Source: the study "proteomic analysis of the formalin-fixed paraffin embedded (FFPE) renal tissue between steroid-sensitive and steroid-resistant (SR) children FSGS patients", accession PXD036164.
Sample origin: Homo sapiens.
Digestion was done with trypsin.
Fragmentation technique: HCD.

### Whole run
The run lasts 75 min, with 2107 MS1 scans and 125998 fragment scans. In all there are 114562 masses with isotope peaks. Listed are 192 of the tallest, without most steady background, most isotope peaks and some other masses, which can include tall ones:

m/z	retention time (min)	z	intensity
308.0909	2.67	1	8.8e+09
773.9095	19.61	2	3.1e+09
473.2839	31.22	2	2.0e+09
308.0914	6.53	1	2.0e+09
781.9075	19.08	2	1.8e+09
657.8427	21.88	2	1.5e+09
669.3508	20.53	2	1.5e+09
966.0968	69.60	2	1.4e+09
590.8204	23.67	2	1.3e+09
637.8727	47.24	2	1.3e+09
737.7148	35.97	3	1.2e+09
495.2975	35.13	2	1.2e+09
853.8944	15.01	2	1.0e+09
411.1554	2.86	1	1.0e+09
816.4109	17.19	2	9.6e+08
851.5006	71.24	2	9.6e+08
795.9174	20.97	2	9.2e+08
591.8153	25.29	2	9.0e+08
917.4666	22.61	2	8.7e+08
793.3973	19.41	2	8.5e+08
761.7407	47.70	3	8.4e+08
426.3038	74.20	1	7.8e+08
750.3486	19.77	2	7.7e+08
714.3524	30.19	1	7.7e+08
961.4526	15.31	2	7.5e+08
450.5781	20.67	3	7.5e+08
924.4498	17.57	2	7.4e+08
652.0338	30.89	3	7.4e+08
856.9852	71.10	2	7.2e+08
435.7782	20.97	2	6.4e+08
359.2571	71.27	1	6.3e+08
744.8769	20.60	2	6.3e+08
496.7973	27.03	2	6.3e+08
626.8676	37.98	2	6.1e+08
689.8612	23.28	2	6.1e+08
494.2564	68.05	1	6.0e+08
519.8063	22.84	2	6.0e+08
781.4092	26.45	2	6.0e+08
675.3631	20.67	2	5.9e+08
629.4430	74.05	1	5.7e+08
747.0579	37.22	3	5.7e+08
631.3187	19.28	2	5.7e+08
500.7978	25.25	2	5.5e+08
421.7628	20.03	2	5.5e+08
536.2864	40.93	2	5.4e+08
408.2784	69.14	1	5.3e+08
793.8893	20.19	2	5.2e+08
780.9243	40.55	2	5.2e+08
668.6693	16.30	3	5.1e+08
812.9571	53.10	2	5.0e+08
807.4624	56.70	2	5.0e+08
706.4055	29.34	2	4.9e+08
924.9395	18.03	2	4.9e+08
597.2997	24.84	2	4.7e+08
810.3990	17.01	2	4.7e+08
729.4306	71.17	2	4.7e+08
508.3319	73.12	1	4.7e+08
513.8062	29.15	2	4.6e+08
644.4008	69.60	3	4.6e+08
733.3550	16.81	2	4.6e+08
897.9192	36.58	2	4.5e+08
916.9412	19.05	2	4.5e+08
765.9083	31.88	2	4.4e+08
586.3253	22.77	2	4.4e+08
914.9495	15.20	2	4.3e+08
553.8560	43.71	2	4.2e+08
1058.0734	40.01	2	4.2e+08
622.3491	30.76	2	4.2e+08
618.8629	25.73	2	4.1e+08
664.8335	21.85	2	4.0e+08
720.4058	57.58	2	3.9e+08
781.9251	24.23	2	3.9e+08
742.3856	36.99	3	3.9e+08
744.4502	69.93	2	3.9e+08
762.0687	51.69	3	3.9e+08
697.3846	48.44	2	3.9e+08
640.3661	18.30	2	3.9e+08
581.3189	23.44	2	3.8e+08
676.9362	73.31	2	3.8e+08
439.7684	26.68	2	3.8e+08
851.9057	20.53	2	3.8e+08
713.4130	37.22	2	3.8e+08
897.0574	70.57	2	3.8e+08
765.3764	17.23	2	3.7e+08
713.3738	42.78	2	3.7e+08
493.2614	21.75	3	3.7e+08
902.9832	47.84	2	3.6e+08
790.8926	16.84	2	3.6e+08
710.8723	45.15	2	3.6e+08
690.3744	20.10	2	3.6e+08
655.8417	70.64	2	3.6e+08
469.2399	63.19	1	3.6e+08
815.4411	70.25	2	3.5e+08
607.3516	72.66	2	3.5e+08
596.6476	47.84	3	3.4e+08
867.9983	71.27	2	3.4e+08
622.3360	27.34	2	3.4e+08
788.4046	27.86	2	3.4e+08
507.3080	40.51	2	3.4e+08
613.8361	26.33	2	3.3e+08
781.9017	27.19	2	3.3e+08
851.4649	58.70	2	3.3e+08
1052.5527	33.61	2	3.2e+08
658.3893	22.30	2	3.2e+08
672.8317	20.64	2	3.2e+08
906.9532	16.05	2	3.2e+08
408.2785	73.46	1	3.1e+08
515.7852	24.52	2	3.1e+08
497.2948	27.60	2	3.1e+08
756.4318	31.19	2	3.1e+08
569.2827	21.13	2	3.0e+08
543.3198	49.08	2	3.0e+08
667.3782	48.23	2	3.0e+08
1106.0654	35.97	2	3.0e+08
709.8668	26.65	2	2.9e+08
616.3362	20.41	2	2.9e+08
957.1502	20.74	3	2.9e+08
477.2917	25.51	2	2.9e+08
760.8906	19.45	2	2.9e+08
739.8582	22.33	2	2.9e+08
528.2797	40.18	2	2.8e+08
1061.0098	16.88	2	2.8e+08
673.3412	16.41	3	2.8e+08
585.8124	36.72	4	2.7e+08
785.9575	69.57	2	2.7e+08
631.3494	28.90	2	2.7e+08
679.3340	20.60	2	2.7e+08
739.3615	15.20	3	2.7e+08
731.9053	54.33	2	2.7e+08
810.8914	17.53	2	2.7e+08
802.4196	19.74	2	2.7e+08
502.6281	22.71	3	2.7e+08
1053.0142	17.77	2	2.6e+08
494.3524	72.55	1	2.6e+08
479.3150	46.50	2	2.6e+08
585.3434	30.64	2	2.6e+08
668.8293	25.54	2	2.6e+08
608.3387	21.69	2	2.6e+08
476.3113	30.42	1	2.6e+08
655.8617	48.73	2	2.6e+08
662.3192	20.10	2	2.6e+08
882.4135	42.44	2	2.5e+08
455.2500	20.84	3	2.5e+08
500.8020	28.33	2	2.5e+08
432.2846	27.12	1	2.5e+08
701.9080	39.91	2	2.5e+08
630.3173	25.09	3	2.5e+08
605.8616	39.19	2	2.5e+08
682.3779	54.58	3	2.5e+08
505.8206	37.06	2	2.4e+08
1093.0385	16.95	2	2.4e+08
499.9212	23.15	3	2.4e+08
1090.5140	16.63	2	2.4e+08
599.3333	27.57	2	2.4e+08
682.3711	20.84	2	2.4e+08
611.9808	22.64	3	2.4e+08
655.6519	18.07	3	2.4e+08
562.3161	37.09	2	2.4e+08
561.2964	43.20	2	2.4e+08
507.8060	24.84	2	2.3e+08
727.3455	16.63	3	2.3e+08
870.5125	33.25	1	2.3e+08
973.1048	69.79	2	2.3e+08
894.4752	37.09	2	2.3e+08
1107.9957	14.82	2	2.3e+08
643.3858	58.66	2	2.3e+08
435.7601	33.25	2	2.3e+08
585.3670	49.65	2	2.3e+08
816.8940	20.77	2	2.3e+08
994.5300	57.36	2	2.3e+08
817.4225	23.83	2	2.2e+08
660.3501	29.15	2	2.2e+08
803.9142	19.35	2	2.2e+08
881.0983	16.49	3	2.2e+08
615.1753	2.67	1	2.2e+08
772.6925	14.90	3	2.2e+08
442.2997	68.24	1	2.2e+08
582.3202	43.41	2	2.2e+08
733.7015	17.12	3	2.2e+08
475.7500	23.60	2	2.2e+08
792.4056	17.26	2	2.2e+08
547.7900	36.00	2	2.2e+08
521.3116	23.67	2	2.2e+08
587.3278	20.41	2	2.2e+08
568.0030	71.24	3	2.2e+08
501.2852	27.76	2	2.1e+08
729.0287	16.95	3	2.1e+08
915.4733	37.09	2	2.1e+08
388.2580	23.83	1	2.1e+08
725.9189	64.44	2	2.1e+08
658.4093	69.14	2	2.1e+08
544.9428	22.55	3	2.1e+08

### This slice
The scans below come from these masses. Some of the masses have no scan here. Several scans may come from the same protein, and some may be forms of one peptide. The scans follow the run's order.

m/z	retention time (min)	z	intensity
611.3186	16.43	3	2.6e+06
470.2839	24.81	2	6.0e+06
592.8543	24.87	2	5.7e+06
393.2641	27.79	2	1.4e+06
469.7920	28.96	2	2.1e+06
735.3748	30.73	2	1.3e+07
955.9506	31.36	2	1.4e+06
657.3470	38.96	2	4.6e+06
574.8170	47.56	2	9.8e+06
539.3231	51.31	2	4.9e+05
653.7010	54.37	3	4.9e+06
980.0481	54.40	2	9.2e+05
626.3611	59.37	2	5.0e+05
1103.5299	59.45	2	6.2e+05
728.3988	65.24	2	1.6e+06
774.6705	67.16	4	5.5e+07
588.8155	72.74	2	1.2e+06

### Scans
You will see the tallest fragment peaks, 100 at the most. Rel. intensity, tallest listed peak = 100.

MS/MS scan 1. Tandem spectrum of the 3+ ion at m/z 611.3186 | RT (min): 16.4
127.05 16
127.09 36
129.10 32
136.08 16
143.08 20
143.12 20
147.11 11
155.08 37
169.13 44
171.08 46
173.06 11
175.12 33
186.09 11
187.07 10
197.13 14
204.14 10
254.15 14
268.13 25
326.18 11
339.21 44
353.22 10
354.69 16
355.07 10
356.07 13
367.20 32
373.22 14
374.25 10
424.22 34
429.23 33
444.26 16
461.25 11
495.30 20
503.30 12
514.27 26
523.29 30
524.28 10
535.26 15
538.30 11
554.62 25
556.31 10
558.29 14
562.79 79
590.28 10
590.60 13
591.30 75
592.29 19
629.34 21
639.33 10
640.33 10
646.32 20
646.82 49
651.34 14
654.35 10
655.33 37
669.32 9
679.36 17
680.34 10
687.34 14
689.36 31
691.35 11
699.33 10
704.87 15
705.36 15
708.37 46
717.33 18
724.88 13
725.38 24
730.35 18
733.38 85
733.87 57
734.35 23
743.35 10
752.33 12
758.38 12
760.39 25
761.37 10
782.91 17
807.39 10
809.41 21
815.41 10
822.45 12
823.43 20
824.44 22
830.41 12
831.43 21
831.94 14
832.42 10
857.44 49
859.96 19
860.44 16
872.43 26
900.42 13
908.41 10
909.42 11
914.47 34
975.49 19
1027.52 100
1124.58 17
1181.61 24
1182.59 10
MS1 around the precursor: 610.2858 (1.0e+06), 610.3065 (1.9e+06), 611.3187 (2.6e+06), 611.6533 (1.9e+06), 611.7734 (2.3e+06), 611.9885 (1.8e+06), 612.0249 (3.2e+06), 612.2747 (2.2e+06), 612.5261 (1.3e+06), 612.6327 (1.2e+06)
What each peak is: no assignments
Candidate: not identified

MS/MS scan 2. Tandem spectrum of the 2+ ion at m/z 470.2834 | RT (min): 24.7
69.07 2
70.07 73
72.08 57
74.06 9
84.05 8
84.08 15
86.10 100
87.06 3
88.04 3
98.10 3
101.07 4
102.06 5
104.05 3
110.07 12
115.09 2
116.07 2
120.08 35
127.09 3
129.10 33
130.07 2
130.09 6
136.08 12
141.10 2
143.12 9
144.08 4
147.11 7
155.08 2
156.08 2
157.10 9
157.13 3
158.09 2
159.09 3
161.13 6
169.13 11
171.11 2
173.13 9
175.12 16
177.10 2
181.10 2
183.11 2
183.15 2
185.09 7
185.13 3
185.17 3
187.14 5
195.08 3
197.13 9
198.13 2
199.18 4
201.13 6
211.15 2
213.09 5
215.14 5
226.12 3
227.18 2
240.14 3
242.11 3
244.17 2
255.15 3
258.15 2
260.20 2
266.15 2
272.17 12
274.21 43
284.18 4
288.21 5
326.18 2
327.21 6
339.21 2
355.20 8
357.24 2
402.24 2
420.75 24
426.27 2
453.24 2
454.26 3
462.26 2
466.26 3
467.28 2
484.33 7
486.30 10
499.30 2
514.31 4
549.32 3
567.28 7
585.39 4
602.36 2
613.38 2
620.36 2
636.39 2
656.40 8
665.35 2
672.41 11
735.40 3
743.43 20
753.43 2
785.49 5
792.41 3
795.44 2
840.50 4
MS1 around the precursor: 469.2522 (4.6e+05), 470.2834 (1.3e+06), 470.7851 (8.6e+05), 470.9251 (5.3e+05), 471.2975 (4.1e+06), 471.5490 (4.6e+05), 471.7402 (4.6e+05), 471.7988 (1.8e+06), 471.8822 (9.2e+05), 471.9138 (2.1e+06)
What each peak is: no assignments
Candidate: not identified

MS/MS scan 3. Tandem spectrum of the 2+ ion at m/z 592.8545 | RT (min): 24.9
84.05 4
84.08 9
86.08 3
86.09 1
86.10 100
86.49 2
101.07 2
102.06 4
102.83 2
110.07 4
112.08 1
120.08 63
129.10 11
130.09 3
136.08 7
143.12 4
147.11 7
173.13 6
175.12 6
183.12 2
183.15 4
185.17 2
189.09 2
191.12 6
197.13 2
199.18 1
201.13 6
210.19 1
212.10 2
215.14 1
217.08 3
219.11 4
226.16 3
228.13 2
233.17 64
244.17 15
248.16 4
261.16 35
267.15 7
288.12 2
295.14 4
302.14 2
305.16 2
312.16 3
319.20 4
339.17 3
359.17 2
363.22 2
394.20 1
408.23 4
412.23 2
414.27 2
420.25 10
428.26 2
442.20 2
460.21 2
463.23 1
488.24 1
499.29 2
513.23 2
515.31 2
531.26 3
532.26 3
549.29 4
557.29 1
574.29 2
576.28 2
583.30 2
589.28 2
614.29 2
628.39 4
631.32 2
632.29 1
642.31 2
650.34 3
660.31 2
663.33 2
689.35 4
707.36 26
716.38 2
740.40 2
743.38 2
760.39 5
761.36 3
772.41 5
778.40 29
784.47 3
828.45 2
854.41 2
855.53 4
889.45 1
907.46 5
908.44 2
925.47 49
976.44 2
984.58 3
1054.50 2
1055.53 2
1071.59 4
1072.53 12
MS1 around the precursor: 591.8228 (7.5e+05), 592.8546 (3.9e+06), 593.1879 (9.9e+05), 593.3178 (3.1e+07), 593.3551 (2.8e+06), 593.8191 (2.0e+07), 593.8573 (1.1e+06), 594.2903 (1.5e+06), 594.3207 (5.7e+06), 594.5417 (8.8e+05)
What each peak is: 147.11 [y1], 244.17 [y2], 414.27 [y4], 515.31 [y5], 855.53 [y8], 984.58 [y9], 1071.59 [y10], 201.13 [b2], 557.29 [b5], 828.45 [b8], 129.10 [y1-H2O], 130.09 [y1-NH3], 312.16 [b3-H2O], 173.13 [a2], 84.05 [Imm-E-H2O], 84.08 [Imm-K-NH3], 86.10 [Imm-L/I], 102.06 [Imm-E]
Candidate: ISEAK[+27.9949]LTGIPK
Est. probability: 0.75
Close rivals: none in contention
Protein: Biglycan (BGN, P21810), if the peptide is right

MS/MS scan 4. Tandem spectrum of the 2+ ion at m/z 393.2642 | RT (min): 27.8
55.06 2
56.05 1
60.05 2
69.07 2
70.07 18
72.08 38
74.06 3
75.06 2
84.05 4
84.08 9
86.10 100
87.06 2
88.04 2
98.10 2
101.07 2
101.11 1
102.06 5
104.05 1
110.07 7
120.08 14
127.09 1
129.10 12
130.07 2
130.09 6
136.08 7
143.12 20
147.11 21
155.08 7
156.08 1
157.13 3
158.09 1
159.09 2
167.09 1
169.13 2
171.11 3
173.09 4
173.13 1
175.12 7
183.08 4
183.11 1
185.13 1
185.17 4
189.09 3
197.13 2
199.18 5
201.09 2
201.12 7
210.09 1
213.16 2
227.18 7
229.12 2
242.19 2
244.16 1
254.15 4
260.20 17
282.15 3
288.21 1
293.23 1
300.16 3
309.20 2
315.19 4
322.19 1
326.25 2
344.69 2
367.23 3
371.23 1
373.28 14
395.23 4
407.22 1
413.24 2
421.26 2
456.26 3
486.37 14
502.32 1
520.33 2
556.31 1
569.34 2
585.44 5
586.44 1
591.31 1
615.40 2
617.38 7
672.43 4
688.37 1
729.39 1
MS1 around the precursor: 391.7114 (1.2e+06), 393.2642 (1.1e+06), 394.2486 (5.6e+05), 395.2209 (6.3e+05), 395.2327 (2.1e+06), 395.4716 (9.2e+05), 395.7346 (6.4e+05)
What each peak is: 147.11 [y1], 260.20 [y2], 373.28 [y3], 486.37 [y4], 585.44 [y5], 201.09 [b2], 300.16 [b3], 413.24 [b4], 129.10 [y1-H2O], 130.09 [y1-NH3], 242.19 [y2-H2O], 183.08 [b2-H2O], 282.15 [b3-H2O], 395.23 [b4-H2O], 102.06 [a1], 173.09 [a2], 143.12 [int(AV-CO)], 171.11 [int(AV)], 185.17 [int(VL-CO)], 199.18 [int(LL-CO)], 213.16 [int(VL)], 227.18 [int(LL)], 326.25 [int(VLL)], 72.08 [Imm-V], 84.05 [Imm-E-H2O], 84.08 [Imm-K-NH3], 86.10 [Imm-L/I], 101.11 [Imm-K]
Candidate: EAVLLLK
Est. probability: 0.65
Close rivals: none in contention

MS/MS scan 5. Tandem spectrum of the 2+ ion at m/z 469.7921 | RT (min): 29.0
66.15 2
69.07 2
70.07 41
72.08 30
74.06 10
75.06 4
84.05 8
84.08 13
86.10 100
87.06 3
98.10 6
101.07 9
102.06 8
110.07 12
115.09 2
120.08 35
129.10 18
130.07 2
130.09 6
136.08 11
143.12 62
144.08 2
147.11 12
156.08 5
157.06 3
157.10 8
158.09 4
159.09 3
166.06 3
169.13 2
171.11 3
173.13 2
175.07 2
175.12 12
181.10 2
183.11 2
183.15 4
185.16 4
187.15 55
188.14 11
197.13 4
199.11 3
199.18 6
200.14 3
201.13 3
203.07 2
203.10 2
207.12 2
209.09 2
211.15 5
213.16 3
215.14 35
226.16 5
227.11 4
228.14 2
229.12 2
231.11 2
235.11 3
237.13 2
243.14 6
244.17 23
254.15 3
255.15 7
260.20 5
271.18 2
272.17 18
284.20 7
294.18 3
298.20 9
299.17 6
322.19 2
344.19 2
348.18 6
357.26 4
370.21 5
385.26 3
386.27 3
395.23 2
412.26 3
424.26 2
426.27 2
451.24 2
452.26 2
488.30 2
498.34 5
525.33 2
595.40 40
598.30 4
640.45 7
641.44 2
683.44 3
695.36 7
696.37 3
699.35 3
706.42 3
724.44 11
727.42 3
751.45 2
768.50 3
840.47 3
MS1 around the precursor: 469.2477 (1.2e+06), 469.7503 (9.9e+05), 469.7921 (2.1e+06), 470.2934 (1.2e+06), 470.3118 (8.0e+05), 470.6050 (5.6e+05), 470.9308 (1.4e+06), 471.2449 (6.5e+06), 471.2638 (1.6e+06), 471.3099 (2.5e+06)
What each peak is: 175.12 [y1], 272.17 [y2], 385.26 [y3], 498.34 [y4], 595.40 [y5], 298.20 [y5++], 724.44 [y6], 215.14 [b2], 344.19 [b3], 158.09 [y1-NH3], 255.15 [y2-NH3], 197.13 [b2-H2O], 74.06 [a1], 187.15 [a2], 183.15 [int(PL-CO)], 199.11 [int(EP-CO)], 209.09 [int(EP-H2O)], 211.15 [int(PL)], 227.11 [int(EP)], 243.14 [int(LE)], 70.07 [Imm-P], 84.05 [Imm-E-H2O], 86.10 [Imm-L/I], 102.06 [Imm-E]
Candidate: TLEPLIPR
Est. probability: 0.99
Close rivals: none in contention
Protein: Scaffold protein ILK (ILK, Q13418)

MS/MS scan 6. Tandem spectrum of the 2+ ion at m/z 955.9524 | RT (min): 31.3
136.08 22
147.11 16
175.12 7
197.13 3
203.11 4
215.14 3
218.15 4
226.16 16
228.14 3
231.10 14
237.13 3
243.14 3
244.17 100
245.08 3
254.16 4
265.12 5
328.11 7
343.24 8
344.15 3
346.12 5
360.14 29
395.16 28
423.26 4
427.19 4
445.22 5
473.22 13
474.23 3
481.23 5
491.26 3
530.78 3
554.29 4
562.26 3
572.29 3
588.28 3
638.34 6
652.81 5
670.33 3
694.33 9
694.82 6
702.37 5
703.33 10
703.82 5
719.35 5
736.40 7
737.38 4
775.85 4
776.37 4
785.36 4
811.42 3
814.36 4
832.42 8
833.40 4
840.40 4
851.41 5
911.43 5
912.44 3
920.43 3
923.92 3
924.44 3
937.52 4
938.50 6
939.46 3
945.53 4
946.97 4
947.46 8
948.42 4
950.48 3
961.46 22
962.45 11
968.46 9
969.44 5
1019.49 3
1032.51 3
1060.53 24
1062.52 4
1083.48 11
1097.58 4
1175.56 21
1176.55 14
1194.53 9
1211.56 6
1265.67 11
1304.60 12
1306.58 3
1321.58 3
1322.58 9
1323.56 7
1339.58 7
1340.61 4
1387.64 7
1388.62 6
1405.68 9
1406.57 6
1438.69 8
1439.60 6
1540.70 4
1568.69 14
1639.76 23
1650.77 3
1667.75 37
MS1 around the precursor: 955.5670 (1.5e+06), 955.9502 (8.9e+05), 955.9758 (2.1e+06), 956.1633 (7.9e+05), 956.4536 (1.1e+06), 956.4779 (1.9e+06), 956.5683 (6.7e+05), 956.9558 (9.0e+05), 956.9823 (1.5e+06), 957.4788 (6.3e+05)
What each peak is: 147.11 [y1], 218.15 [y2], 491.26 [y4], 638.34 [y5], 840.40 [y7], 911.43 [y8], 968.46 [y9], 1083.48 [y10], 1211.56 [y11], 1339.58 [y12], 1438.69 [y13], 776.37 [y14++], 231.10 [b2], 360.14 [b3], 473.22 [b4], 572.29 [b5], 474.23 [y4-NH3], 1194.53 [y11-NH3], 1321.58 [y12-H2O], 1322.58 [y12-NH3], 554.29 [b5-H2O], 203.11 [a2]
Candidate: TEEIVQQN[+0.9840]GASDFSWAK
Est. probability: 0.85
Close rivals: none in contention
Protein: Probable D-lactate dehydrogenase, mitochondrial (LDHD, Q86WU2)

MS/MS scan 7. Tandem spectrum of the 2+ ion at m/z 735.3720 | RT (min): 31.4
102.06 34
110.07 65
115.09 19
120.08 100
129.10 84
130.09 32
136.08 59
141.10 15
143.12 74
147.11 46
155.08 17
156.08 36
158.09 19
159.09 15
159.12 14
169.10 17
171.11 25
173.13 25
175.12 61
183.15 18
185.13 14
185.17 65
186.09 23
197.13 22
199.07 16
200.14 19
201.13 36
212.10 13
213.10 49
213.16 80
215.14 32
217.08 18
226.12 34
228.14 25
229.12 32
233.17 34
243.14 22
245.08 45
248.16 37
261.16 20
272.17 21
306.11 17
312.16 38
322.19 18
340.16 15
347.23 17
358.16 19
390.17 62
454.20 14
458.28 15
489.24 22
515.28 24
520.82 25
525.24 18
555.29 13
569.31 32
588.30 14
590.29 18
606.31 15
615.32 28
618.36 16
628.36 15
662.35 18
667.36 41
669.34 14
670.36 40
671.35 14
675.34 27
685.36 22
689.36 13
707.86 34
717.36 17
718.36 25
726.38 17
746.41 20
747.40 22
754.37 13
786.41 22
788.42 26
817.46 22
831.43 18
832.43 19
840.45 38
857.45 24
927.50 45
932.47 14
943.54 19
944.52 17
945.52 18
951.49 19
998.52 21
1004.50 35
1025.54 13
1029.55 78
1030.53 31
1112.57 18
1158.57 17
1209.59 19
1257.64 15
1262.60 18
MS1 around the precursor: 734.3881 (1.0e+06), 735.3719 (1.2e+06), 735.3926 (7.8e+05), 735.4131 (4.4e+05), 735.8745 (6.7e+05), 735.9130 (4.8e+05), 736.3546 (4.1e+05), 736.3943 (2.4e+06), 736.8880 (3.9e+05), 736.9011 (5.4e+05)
What each peak is: 156.08 [y1], 213.10 [y2], 312.16 [y3], 569.31 [y6], 670.36 [y7], 840.45 [y9], 927.50 [y10], 998.52 [y11], 1112.57 [y12], 245.08 [b2], 358.16 [b3], 1158.57 [b12], 1257.64 [b13], 340.16 [b3-H2O], 454.20 [b4-H2O], 525.24 [b5-H2O], 102.06 [a1], 217.08 [a2], 726.38 [precursor-H2O++], 110.07 [Imm-H]
Candidate: EDLNASGLTGSIVGH
Est. probability: 0.99
Close rivals: none in contention
Protein: Probable D-lactate dehydrogenase, mitochondrial (LDHD, Q86WU2)

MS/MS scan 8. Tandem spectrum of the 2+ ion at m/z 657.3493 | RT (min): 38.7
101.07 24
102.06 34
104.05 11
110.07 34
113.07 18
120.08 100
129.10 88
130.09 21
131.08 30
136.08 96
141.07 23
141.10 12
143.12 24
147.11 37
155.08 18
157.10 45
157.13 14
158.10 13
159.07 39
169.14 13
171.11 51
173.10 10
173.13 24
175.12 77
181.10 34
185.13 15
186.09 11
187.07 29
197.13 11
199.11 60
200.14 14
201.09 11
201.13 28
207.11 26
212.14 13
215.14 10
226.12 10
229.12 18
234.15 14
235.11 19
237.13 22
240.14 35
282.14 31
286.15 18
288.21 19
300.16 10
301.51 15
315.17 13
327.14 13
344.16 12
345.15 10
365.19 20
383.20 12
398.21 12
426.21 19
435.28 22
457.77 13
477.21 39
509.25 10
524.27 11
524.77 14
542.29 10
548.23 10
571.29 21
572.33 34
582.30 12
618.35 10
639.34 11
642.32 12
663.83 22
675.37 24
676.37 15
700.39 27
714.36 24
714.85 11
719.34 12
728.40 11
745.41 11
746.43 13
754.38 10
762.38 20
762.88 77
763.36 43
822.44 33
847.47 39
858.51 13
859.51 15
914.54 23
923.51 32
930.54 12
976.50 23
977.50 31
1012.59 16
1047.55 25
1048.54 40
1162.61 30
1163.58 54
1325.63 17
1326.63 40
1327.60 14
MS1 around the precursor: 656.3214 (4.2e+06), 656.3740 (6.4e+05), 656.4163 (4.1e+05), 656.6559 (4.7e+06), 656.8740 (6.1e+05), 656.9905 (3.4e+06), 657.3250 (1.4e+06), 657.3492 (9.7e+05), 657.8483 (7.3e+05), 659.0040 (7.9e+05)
What each peak is: 147.11 [y1], 234.15 [y2], 618.35 [y6], 675.37 [y7], 822.44 [y8], 157.10 [b2], 130.09 [y1-NH3], 226.12 [b3-H2O], 129.10 [a2], 120.08 [Imm-F]
Candidate: GVSFTFGADVVSK
Est. probability: 0.99
Close rivals: none in contention
Protein: Serine/threonine-protein phosphatase PP1-beta catalytic subunit (PPP1CB, P62140)
Probable co-eluting peptide: GTVGEPTYDAEFQHFLR, 3+, precursor 656.32. Ions: 175.12 [y1], 288.21 [y2], 315.17 [b4], 435.28 [y3], 700.39 [y5], 847.47 [y6], 1325.63 [y10]

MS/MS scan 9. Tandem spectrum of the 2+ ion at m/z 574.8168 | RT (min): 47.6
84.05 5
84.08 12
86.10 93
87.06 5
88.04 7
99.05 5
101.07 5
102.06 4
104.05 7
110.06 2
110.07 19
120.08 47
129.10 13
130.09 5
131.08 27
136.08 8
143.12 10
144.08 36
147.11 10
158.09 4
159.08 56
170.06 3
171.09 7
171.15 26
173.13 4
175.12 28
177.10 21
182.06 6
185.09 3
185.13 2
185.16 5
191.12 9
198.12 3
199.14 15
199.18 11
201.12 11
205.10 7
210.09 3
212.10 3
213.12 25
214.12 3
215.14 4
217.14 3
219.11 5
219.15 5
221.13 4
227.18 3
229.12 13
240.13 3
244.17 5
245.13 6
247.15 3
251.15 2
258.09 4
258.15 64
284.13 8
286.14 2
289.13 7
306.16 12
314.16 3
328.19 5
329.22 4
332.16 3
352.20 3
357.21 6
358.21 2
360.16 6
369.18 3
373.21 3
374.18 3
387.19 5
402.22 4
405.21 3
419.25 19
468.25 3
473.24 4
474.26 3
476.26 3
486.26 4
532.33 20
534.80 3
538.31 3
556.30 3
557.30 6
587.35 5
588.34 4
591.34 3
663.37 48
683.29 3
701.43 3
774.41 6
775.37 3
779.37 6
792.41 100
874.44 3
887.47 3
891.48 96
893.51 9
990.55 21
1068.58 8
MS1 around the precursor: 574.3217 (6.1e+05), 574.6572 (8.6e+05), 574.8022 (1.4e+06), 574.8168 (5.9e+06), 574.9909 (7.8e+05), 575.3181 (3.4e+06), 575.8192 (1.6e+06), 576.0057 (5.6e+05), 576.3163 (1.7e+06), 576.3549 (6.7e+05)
What each peak is: 175.12 [y1], 306.16 [y2], 419.25 [y3], 532.33 [y4], 663.37 [y5], 792.41 [y6], 891.48 [y7], 990.55 [y8], 159.08 [b2], 258.15 [b3], 357.21 [b4], 486.26 [b5], 158.09 [y1-NH3], 289.13 [y2-NH3], 402.22 [y3-NH3], 774.41 [y6-H2O], 240.13 [b3-H2O], 468.25 [b5-H2O], 131.08 [a2], 329.22 [a4], 171.15 [int(VV-CO)], 199.14 [int(VV)], 199.18 [int(LI-CO)], 201.12 [int(VE-CO)], 217.14 [int(ML-CO)], 227.18 [int(LI)], 229.12 [int(VE)], 245.13 [int(ML)], 328.19 [int(VVE)], 360.16 [int(VEM)], 374.18 [int(EML)], 473.24 [int(VEML)], 84.05 [Imm-E-H2O], 86.10 [Imm-L/I], 102.06 [Imm-E], 104.05 [Imm-M]
Candidate: SAVVEMLIMR
Est. probability: 0.99
Close rivals: none in contention
Protein: Scaffold protein ILK (ILK, Q13418)

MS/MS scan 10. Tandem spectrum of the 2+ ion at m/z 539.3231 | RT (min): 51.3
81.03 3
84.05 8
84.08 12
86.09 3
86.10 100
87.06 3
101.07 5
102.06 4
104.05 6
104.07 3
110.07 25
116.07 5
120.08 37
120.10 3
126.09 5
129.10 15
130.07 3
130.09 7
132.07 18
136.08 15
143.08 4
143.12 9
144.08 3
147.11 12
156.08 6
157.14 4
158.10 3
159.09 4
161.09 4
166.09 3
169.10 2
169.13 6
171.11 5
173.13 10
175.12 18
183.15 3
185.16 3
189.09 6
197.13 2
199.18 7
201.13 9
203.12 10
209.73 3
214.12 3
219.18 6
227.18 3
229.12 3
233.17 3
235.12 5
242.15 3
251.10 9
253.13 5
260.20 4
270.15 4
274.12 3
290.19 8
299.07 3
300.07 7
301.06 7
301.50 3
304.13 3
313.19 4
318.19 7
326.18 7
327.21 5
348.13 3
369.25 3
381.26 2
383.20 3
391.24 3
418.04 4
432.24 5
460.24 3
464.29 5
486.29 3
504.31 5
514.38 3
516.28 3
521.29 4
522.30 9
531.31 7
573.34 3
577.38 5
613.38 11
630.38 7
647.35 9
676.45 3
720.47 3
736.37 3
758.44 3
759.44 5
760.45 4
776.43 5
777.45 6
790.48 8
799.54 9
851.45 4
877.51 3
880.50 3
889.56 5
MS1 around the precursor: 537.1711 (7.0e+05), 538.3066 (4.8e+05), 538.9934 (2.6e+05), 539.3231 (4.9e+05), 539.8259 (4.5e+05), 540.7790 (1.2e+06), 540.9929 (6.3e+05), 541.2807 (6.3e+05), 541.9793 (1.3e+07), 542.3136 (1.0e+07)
What each peak is: 147.11 [y1], 260.20 [y2], 464.29 [y4], 577.38 [y5], 676.45 [y6], 889.56 [y8], 189.09 [b2], 129.10 [y1-H2O], 130.09 [y1-NH3], 270.15 [b3-H2O], 161.09 [a2], 313.19 [int(VNV)], 327.21 [int(NVL)], 84.08 [Imm-K-NH3], 86.10 [Imm-L/I], 87.06 [Imm-N], 120.08 [Imm-F]
Candidate: STVNVLGFLK
Est. probability: 0.99
Close rivals: none in contention
Protein: Receptor-type tyrosine-protein phosphatase gamma (PTPRG, P23470)

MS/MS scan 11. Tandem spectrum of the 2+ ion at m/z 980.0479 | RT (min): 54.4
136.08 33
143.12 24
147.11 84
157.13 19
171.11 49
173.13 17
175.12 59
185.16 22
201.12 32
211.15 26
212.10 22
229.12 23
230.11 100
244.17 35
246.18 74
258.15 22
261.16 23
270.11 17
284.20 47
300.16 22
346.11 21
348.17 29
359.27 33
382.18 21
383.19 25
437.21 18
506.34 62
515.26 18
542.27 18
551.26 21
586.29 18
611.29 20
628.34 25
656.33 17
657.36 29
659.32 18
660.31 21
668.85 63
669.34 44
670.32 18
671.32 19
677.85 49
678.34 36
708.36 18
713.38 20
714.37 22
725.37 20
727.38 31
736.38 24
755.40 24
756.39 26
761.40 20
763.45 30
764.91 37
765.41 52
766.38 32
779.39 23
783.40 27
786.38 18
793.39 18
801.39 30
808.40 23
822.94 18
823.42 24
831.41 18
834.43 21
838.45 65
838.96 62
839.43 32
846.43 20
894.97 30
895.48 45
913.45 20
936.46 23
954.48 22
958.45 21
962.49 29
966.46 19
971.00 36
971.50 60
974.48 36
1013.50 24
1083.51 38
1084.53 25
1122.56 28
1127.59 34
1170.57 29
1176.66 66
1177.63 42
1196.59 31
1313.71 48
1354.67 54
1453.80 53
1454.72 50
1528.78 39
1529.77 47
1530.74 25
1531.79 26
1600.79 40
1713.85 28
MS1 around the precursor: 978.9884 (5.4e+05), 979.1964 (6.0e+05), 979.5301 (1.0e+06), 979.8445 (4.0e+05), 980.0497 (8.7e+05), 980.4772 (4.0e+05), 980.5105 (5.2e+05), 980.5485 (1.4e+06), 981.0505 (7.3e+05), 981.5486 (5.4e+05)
What each peak is: 147.11 [y1], 246.18 [y2], 359.27 [y3], 1176.66 [y11], 1313.71 [y12], 657.36 [y12++], 1528.78 [y15], 764.91 [y15++], 838.45 [y16++], 894.97 [y17++], 171.11 [b2], 284.20 [b3], 783.40 [b8], 954.48 [b10], 1083.51 [b11], 542.27 [b11++], 1196.59 [b12], 1354.67 [b14], 677.85 [b14++], 727.38 [b15++], 1600.79 [b16], 1453.80 [y14-H2O], 756.39 [y15-NH3++], 628.34 [b7-H2O], 765.41 [b8-H2O], 936.46 [b10-H2O], 668.85 [b14-H2O++], 669.34 [b14-NH3++], 143.12 [a2], 258.15 [int(TGV)], 895.48 [y17++ isotope]
Candidate: VAIFGGTHGNELTGVFLVK
Est. probability: 0.99
Close rivals: none in contention
Protein: Aspartoacylase (ASPA, P45381)

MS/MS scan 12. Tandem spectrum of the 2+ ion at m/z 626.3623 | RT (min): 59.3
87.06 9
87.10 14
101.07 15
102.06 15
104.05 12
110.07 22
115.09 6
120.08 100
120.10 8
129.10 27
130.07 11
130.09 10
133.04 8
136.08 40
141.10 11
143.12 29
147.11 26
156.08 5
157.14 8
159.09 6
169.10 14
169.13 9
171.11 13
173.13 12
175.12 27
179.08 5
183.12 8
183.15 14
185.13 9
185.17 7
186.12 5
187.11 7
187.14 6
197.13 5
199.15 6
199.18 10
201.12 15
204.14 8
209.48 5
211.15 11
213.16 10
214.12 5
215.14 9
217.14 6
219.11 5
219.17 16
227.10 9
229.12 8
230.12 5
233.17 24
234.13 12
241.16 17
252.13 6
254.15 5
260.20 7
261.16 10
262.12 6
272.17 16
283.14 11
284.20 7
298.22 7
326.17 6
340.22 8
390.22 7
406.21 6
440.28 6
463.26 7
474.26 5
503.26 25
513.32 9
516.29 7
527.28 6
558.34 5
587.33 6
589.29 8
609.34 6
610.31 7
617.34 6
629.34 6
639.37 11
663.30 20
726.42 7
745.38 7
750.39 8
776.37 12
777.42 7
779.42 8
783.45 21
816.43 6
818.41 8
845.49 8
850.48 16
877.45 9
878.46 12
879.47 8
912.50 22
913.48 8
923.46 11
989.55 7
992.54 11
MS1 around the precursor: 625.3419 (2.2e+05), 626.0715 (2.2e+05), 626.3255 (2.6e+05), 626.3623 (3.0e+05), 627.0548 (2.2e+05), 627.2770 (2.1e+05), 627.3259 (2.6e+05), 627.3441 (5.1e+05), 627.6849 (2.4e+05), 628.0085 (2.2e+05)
What each peak is: 175.12 [y1], 516.29 [y4], 726.42 [y6], 783.45 [y7], 912.50 [y8], 241.16 [b2], 340.22 [b3], 850.48 [b8], 213.16 [a2], 617.34 [precursor-H2O++], 87.06 [Imm-N], 102.06 [Imm-E]
Candidate: [+27.9949]-VLVEGPLNNLR
Est. probability: 0.35
Close rivals: none in contention
Protein: Regulator of nonsense transcripts 1 (UPF1, Q92900), if the peptide is right

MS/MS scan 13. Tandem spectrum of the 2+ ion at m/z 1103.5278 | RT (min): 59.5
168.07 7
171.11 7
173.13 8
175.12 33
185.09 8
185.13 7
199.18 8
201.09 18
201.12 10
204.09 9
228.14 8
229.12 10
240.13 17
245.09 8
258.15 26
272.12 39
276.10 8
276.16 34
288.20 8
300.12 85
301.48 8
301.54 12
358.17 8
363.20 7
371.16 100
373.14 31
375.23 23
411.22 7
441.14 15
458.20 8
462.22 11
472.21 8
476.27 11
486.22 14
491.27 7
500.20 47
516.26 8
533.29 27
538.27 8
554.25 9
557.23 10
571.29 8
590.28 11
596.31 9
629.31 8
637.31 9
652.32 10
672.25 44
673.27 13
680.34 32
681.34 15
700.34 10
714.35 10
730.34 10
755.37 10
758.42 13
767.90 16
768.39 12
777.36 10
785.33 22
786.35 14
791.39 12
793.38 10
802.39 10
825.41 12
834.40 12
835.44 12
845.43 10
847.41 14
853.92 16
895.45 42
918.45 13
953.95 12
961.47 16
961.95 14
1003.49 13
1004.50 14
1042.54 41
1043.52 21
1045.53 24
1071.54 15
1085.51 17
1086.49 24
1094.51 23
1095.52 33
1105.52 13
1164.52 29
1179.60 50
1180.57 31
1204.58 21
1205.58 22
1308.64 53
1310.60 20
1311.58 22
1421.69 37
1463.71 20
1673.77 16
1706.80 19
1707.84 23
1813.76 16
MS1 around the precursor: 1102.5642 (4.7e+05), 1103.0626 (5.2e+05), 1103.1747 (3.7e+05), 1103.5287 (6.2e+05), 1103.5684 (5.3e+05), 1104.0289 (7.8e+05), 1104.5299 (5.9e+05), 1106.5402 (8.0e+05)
What each peak is: 276.16 [y2], 375.23 [y3], 476.27 [y4], 533.29 [y5], 895.45 [y8], 1042.54 [y9], 1179.60 [y10], 590.28 [y10++], 1308.64 [y11], 1421.69 [y12], 767.90 [y13++], 825.41 [y14++], 853.92 [y15++], 918.45 [y16++], 953.95 [y17++], 1003.49 [y18++], 300.12 [b3], 371.16 [b4], 500.20 [b5], 557.23 [b6], 672.25 [b7], 785.33 [b8], 1164.52 [b11], 1311.58 [b12], 1673.77 [b15], 258.15 [y2-H2O], 516.26 [y5-NH3], 791.39 [y7-NH3], 272.12 [a3], 1094.51 [precursor-H2O++], 171.11 [int(VA)], 173.13 [int(TV-CO)], 201.09 [int(AE)], 201.12 [int(TV)], 229.12 [int(DL)], 373.14 [int(AEGD)]
Candidate: [+27.9949]-GDVAEGDLIEHFSQFGTVEK
Est. probability: 0.90
Close rivals: none in contention
Protein: Heterogeneous nuclear ribonucleoprotein A0 (HNRNPA0, Q13151)

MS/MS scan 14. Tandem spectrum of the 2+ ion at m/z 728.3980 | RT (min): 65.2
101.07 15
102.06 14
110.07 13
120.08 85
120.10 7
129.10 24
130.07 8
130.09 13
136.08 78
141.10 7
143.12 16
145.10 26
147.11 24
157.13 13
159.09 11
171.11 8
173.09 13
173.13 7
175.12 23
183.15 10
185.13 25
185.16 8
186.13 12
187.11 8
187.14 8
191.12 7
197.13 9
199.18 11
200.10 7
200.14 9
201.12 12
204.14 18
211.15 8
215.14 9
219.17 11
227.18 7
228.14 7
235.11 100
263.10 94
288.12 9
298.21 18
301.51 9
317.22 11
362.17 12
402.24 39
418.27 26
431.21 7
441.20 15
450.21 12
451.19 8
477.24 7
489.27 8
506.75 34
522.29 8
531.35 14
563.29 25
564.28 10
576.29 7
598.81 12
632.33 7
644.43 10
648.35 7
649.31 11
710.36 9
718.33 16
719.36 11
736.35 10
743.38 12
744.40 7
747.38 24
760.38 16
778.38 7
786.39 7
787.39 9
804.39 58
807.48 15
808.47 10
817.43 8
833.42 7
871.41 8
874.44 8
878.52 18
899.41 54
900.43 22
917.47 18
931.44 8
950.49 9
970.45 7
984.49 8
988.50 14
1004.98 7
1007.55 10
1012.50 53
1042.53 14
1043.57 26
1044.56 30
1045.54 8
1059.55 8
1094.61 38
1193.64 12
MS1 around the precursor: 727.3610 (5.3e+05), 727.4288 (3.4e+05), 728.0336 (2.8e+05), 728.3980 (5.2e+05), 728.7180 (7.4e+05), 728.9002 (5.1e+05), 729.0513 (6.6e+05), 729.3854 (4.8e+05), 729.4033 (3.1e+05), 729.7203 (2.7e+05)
What each peak is: 147.11 [y1], 204.14 [y2], 317.22 [y3], 418.27 [y4], 531.35 [y5], 644.43 [y6], 878.52 [y8], 1094.61 [y10], 263.10 [b2], 362.17 [b3], 129.10 [y1-H2O], 130.09 [y1-NH3], 187.11 [y2-NH3], 235.11 [a2], 288.12 [int(SEA)], 477.24 [int(EAYL)], 102.06 [Imm-E], 120.08 [Imm-F], 136.08 [Imm-Y]
Candidate: DFVSEAYLITLGK
Est. probability: 0.65
Close rivals: DFVSEAYLLTLGK (0.35)
Mass alone cannot separate the I and L versions.
Protein: Cytoplasmic FMR1-interacting protein 1 (CYFIP1, Q7L576) (or a close relative)

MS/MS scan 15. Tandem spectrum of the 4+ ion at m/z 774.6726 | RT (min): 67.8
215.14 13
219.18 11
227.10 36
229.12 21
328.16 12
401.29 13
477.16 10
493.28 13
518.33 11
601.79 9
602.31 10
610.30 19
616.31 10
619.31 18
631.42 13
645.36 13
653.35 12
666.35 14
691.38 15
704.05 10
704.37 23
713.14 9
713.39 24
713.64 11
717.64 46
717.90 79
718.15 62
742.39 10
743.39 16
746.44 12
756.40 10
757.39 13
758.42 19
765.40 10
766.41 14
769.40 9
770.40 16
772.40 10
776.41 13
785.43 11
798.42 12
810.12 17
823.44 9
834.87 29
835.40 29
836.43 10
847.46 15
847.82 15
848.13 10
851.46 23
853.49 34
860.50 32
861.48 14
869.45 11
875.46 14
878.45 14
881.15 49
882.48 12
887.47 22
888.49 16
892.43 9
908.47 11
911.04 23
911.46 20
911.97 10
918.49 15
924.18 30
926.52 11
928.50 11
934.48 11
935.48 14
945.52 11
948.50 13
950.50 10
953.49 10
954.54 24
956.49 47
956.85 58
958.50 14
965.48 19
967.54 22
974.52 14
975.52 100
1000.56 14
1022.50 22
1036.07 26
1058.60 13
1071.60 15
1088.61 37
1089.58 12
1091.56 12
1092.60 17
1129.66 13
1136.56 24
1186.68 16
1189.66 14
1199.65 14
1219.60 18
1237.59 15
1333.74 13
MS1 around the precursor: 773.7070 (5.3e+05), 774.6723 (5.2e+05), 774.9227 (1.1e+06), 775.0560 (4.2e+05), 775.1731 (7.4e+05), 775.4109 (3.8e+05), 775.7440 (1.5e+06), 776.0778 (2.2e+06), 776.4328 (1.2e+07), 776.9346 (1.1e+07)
What each peak is: 401.29 [y3], 645.36 [y5], 887.47 [y7], 1000.56 [y8], 1071.60 [y9], 1199.65 [y10], 853.49 [y14++], 967.54 [y16++], 1036.07 [y17++], 1092.60 [y18++], 847.46 [y21+++], 881.15 [y22+++], 924.18 [y23+++], 717.64 [y24++++], 229.12 [b2], 974.52 [b25+++], 770.40 [precursor-NH3++++], 717.90 [y24++++ isotope], 718.15 [y24++++ 2nd isotope]
Candidate: DLPETLNELHLDHNK[+14.0157]IQAIELEDLLR
Est. probability: 0.75
Close rivals: DLPETLNELHLD[+14.0157]HNKIQAIELEDLLR (0.05)
Same sequence; the site is what is uncertain.
Protein: Biglycan (BGN, P21810)

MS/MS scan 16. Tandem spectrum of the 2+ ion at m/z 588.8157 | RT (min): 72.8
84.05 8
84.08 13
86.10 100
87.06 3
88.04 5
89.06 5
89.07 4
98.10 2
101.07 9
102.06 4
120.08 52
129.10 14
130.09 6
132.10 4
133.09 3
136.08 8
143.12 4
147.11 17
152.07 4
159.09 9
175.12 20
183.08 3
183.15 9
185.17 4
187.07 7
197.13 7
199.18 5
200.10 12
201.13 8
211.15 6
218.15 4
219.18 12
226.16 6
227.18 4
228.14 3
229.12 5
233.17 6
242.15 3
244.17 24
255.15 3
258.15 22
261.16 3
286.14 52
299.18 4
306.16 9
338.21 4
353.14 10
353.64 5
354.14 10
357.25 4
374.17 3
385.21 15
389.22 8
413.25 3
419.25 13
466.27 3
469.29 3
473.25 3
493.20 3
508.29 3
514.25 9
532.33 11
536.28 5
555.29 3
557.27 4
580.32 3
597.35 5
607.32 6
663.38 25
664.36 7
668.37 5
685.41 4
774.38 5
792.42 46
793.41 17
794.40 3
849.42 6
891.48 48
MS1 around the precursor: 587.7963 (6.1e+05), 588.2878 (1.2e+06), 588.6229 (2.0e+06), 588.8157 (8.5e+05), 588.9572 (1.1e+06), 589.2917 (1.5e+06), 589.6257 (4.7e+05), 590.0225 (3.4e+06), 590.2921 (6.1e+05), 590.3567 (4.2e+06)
Relative to scan 9, this peptide measures about 28.00 Da heavier. Shared peaks include that scan's y1, y2, y3, y4, y5, y6 and y7. Moved by the same mass: that scan's b2 to 187.07, b3 to 286.14, b4 to 385.21, b5 to 514.25.
What each peak is: 175.12 [y1], 306.16 [y2], 419.25 [y3], 532.33 [y4], 663.38 [y5], 792.42 [y6], 891.48 [y7], 187.07 [b2], 286.14 [b3], 385.21 [b4], 514.25 [b5], 258.15 [a3], 201.13 [int(VE-CO)], 229.12 [int(VE)], 84.05 [Imm-E-H2O], 86.10 [Imm-L/I], 102.06 [Imm-E]
Candidate: [+27.9949]-SAVVEMLIMR
Est. probability: 0.90
Close rivals: none in contention
Protein: Scaffold protein ILK (ILK, Q13418)

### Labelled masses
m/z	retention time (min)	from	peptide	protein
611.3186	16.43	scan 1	unlabelled	-
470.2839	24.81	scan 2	unlabelled	-
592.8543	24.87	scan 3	ISEAK[+27.9949]LTGIPK (uncertain)	BGN, if the peptide is right
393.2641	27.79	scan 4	EAVLLLK (uncertain)	-
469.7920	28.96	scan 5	TLEPLIPR	ILK
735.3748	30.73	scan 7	EDLNASGLTGSIVGH	LDHD
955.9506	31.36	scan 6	TEEIVQQN[+0.9840]GASDFSWAK	LDHD
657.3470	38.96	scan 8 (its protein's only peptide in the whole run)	GVSFTFGADVVSK	PPP1CB (rests on one peptide)
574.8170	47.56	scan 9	SAVVEMLIMR	ILK
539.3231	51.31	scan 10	STVNVLGFLK	PTPRG
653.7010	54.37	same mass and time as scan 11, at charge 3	VAIFGGTHGNELTGVFLVK	ASPA
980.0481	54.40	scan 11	VAIFGGTHGNELTGVFLVK	ASPA
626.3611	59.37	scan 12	[+27.9949]-VLVEGPLNNLR (only a guess)	UPF1, if the peptide is right
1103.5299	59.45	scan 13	[+27.9949]-GDVAEGDLIEHFSQFGTVEK	HNRNPA0
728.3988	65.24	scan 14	DFVSEAYLITLGK (I or L uncertain)	CYFIP1 (or a close relative)
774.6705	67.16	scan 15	DLPETLNELHLDHNK[+14.0157]IQAIELEDLLR (site uncertain)	BGN
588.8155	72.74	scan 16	[+27.9949]-SAVVEMLIMR	ILK

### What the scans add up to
- Scans 5, 9 and 16: 2 peptides of Scaffold protein ILK (ILK, Q13418). These scans cover residues 47-56 and 310-317 of its 452 residues.
- Scans 6 and 7: 2 peptides of Probable D-lactate dehydrogenase, mitochondrial (LDHD, Q86WU2). These scans cover residues 342-358 and 407-421 of its 507 residues.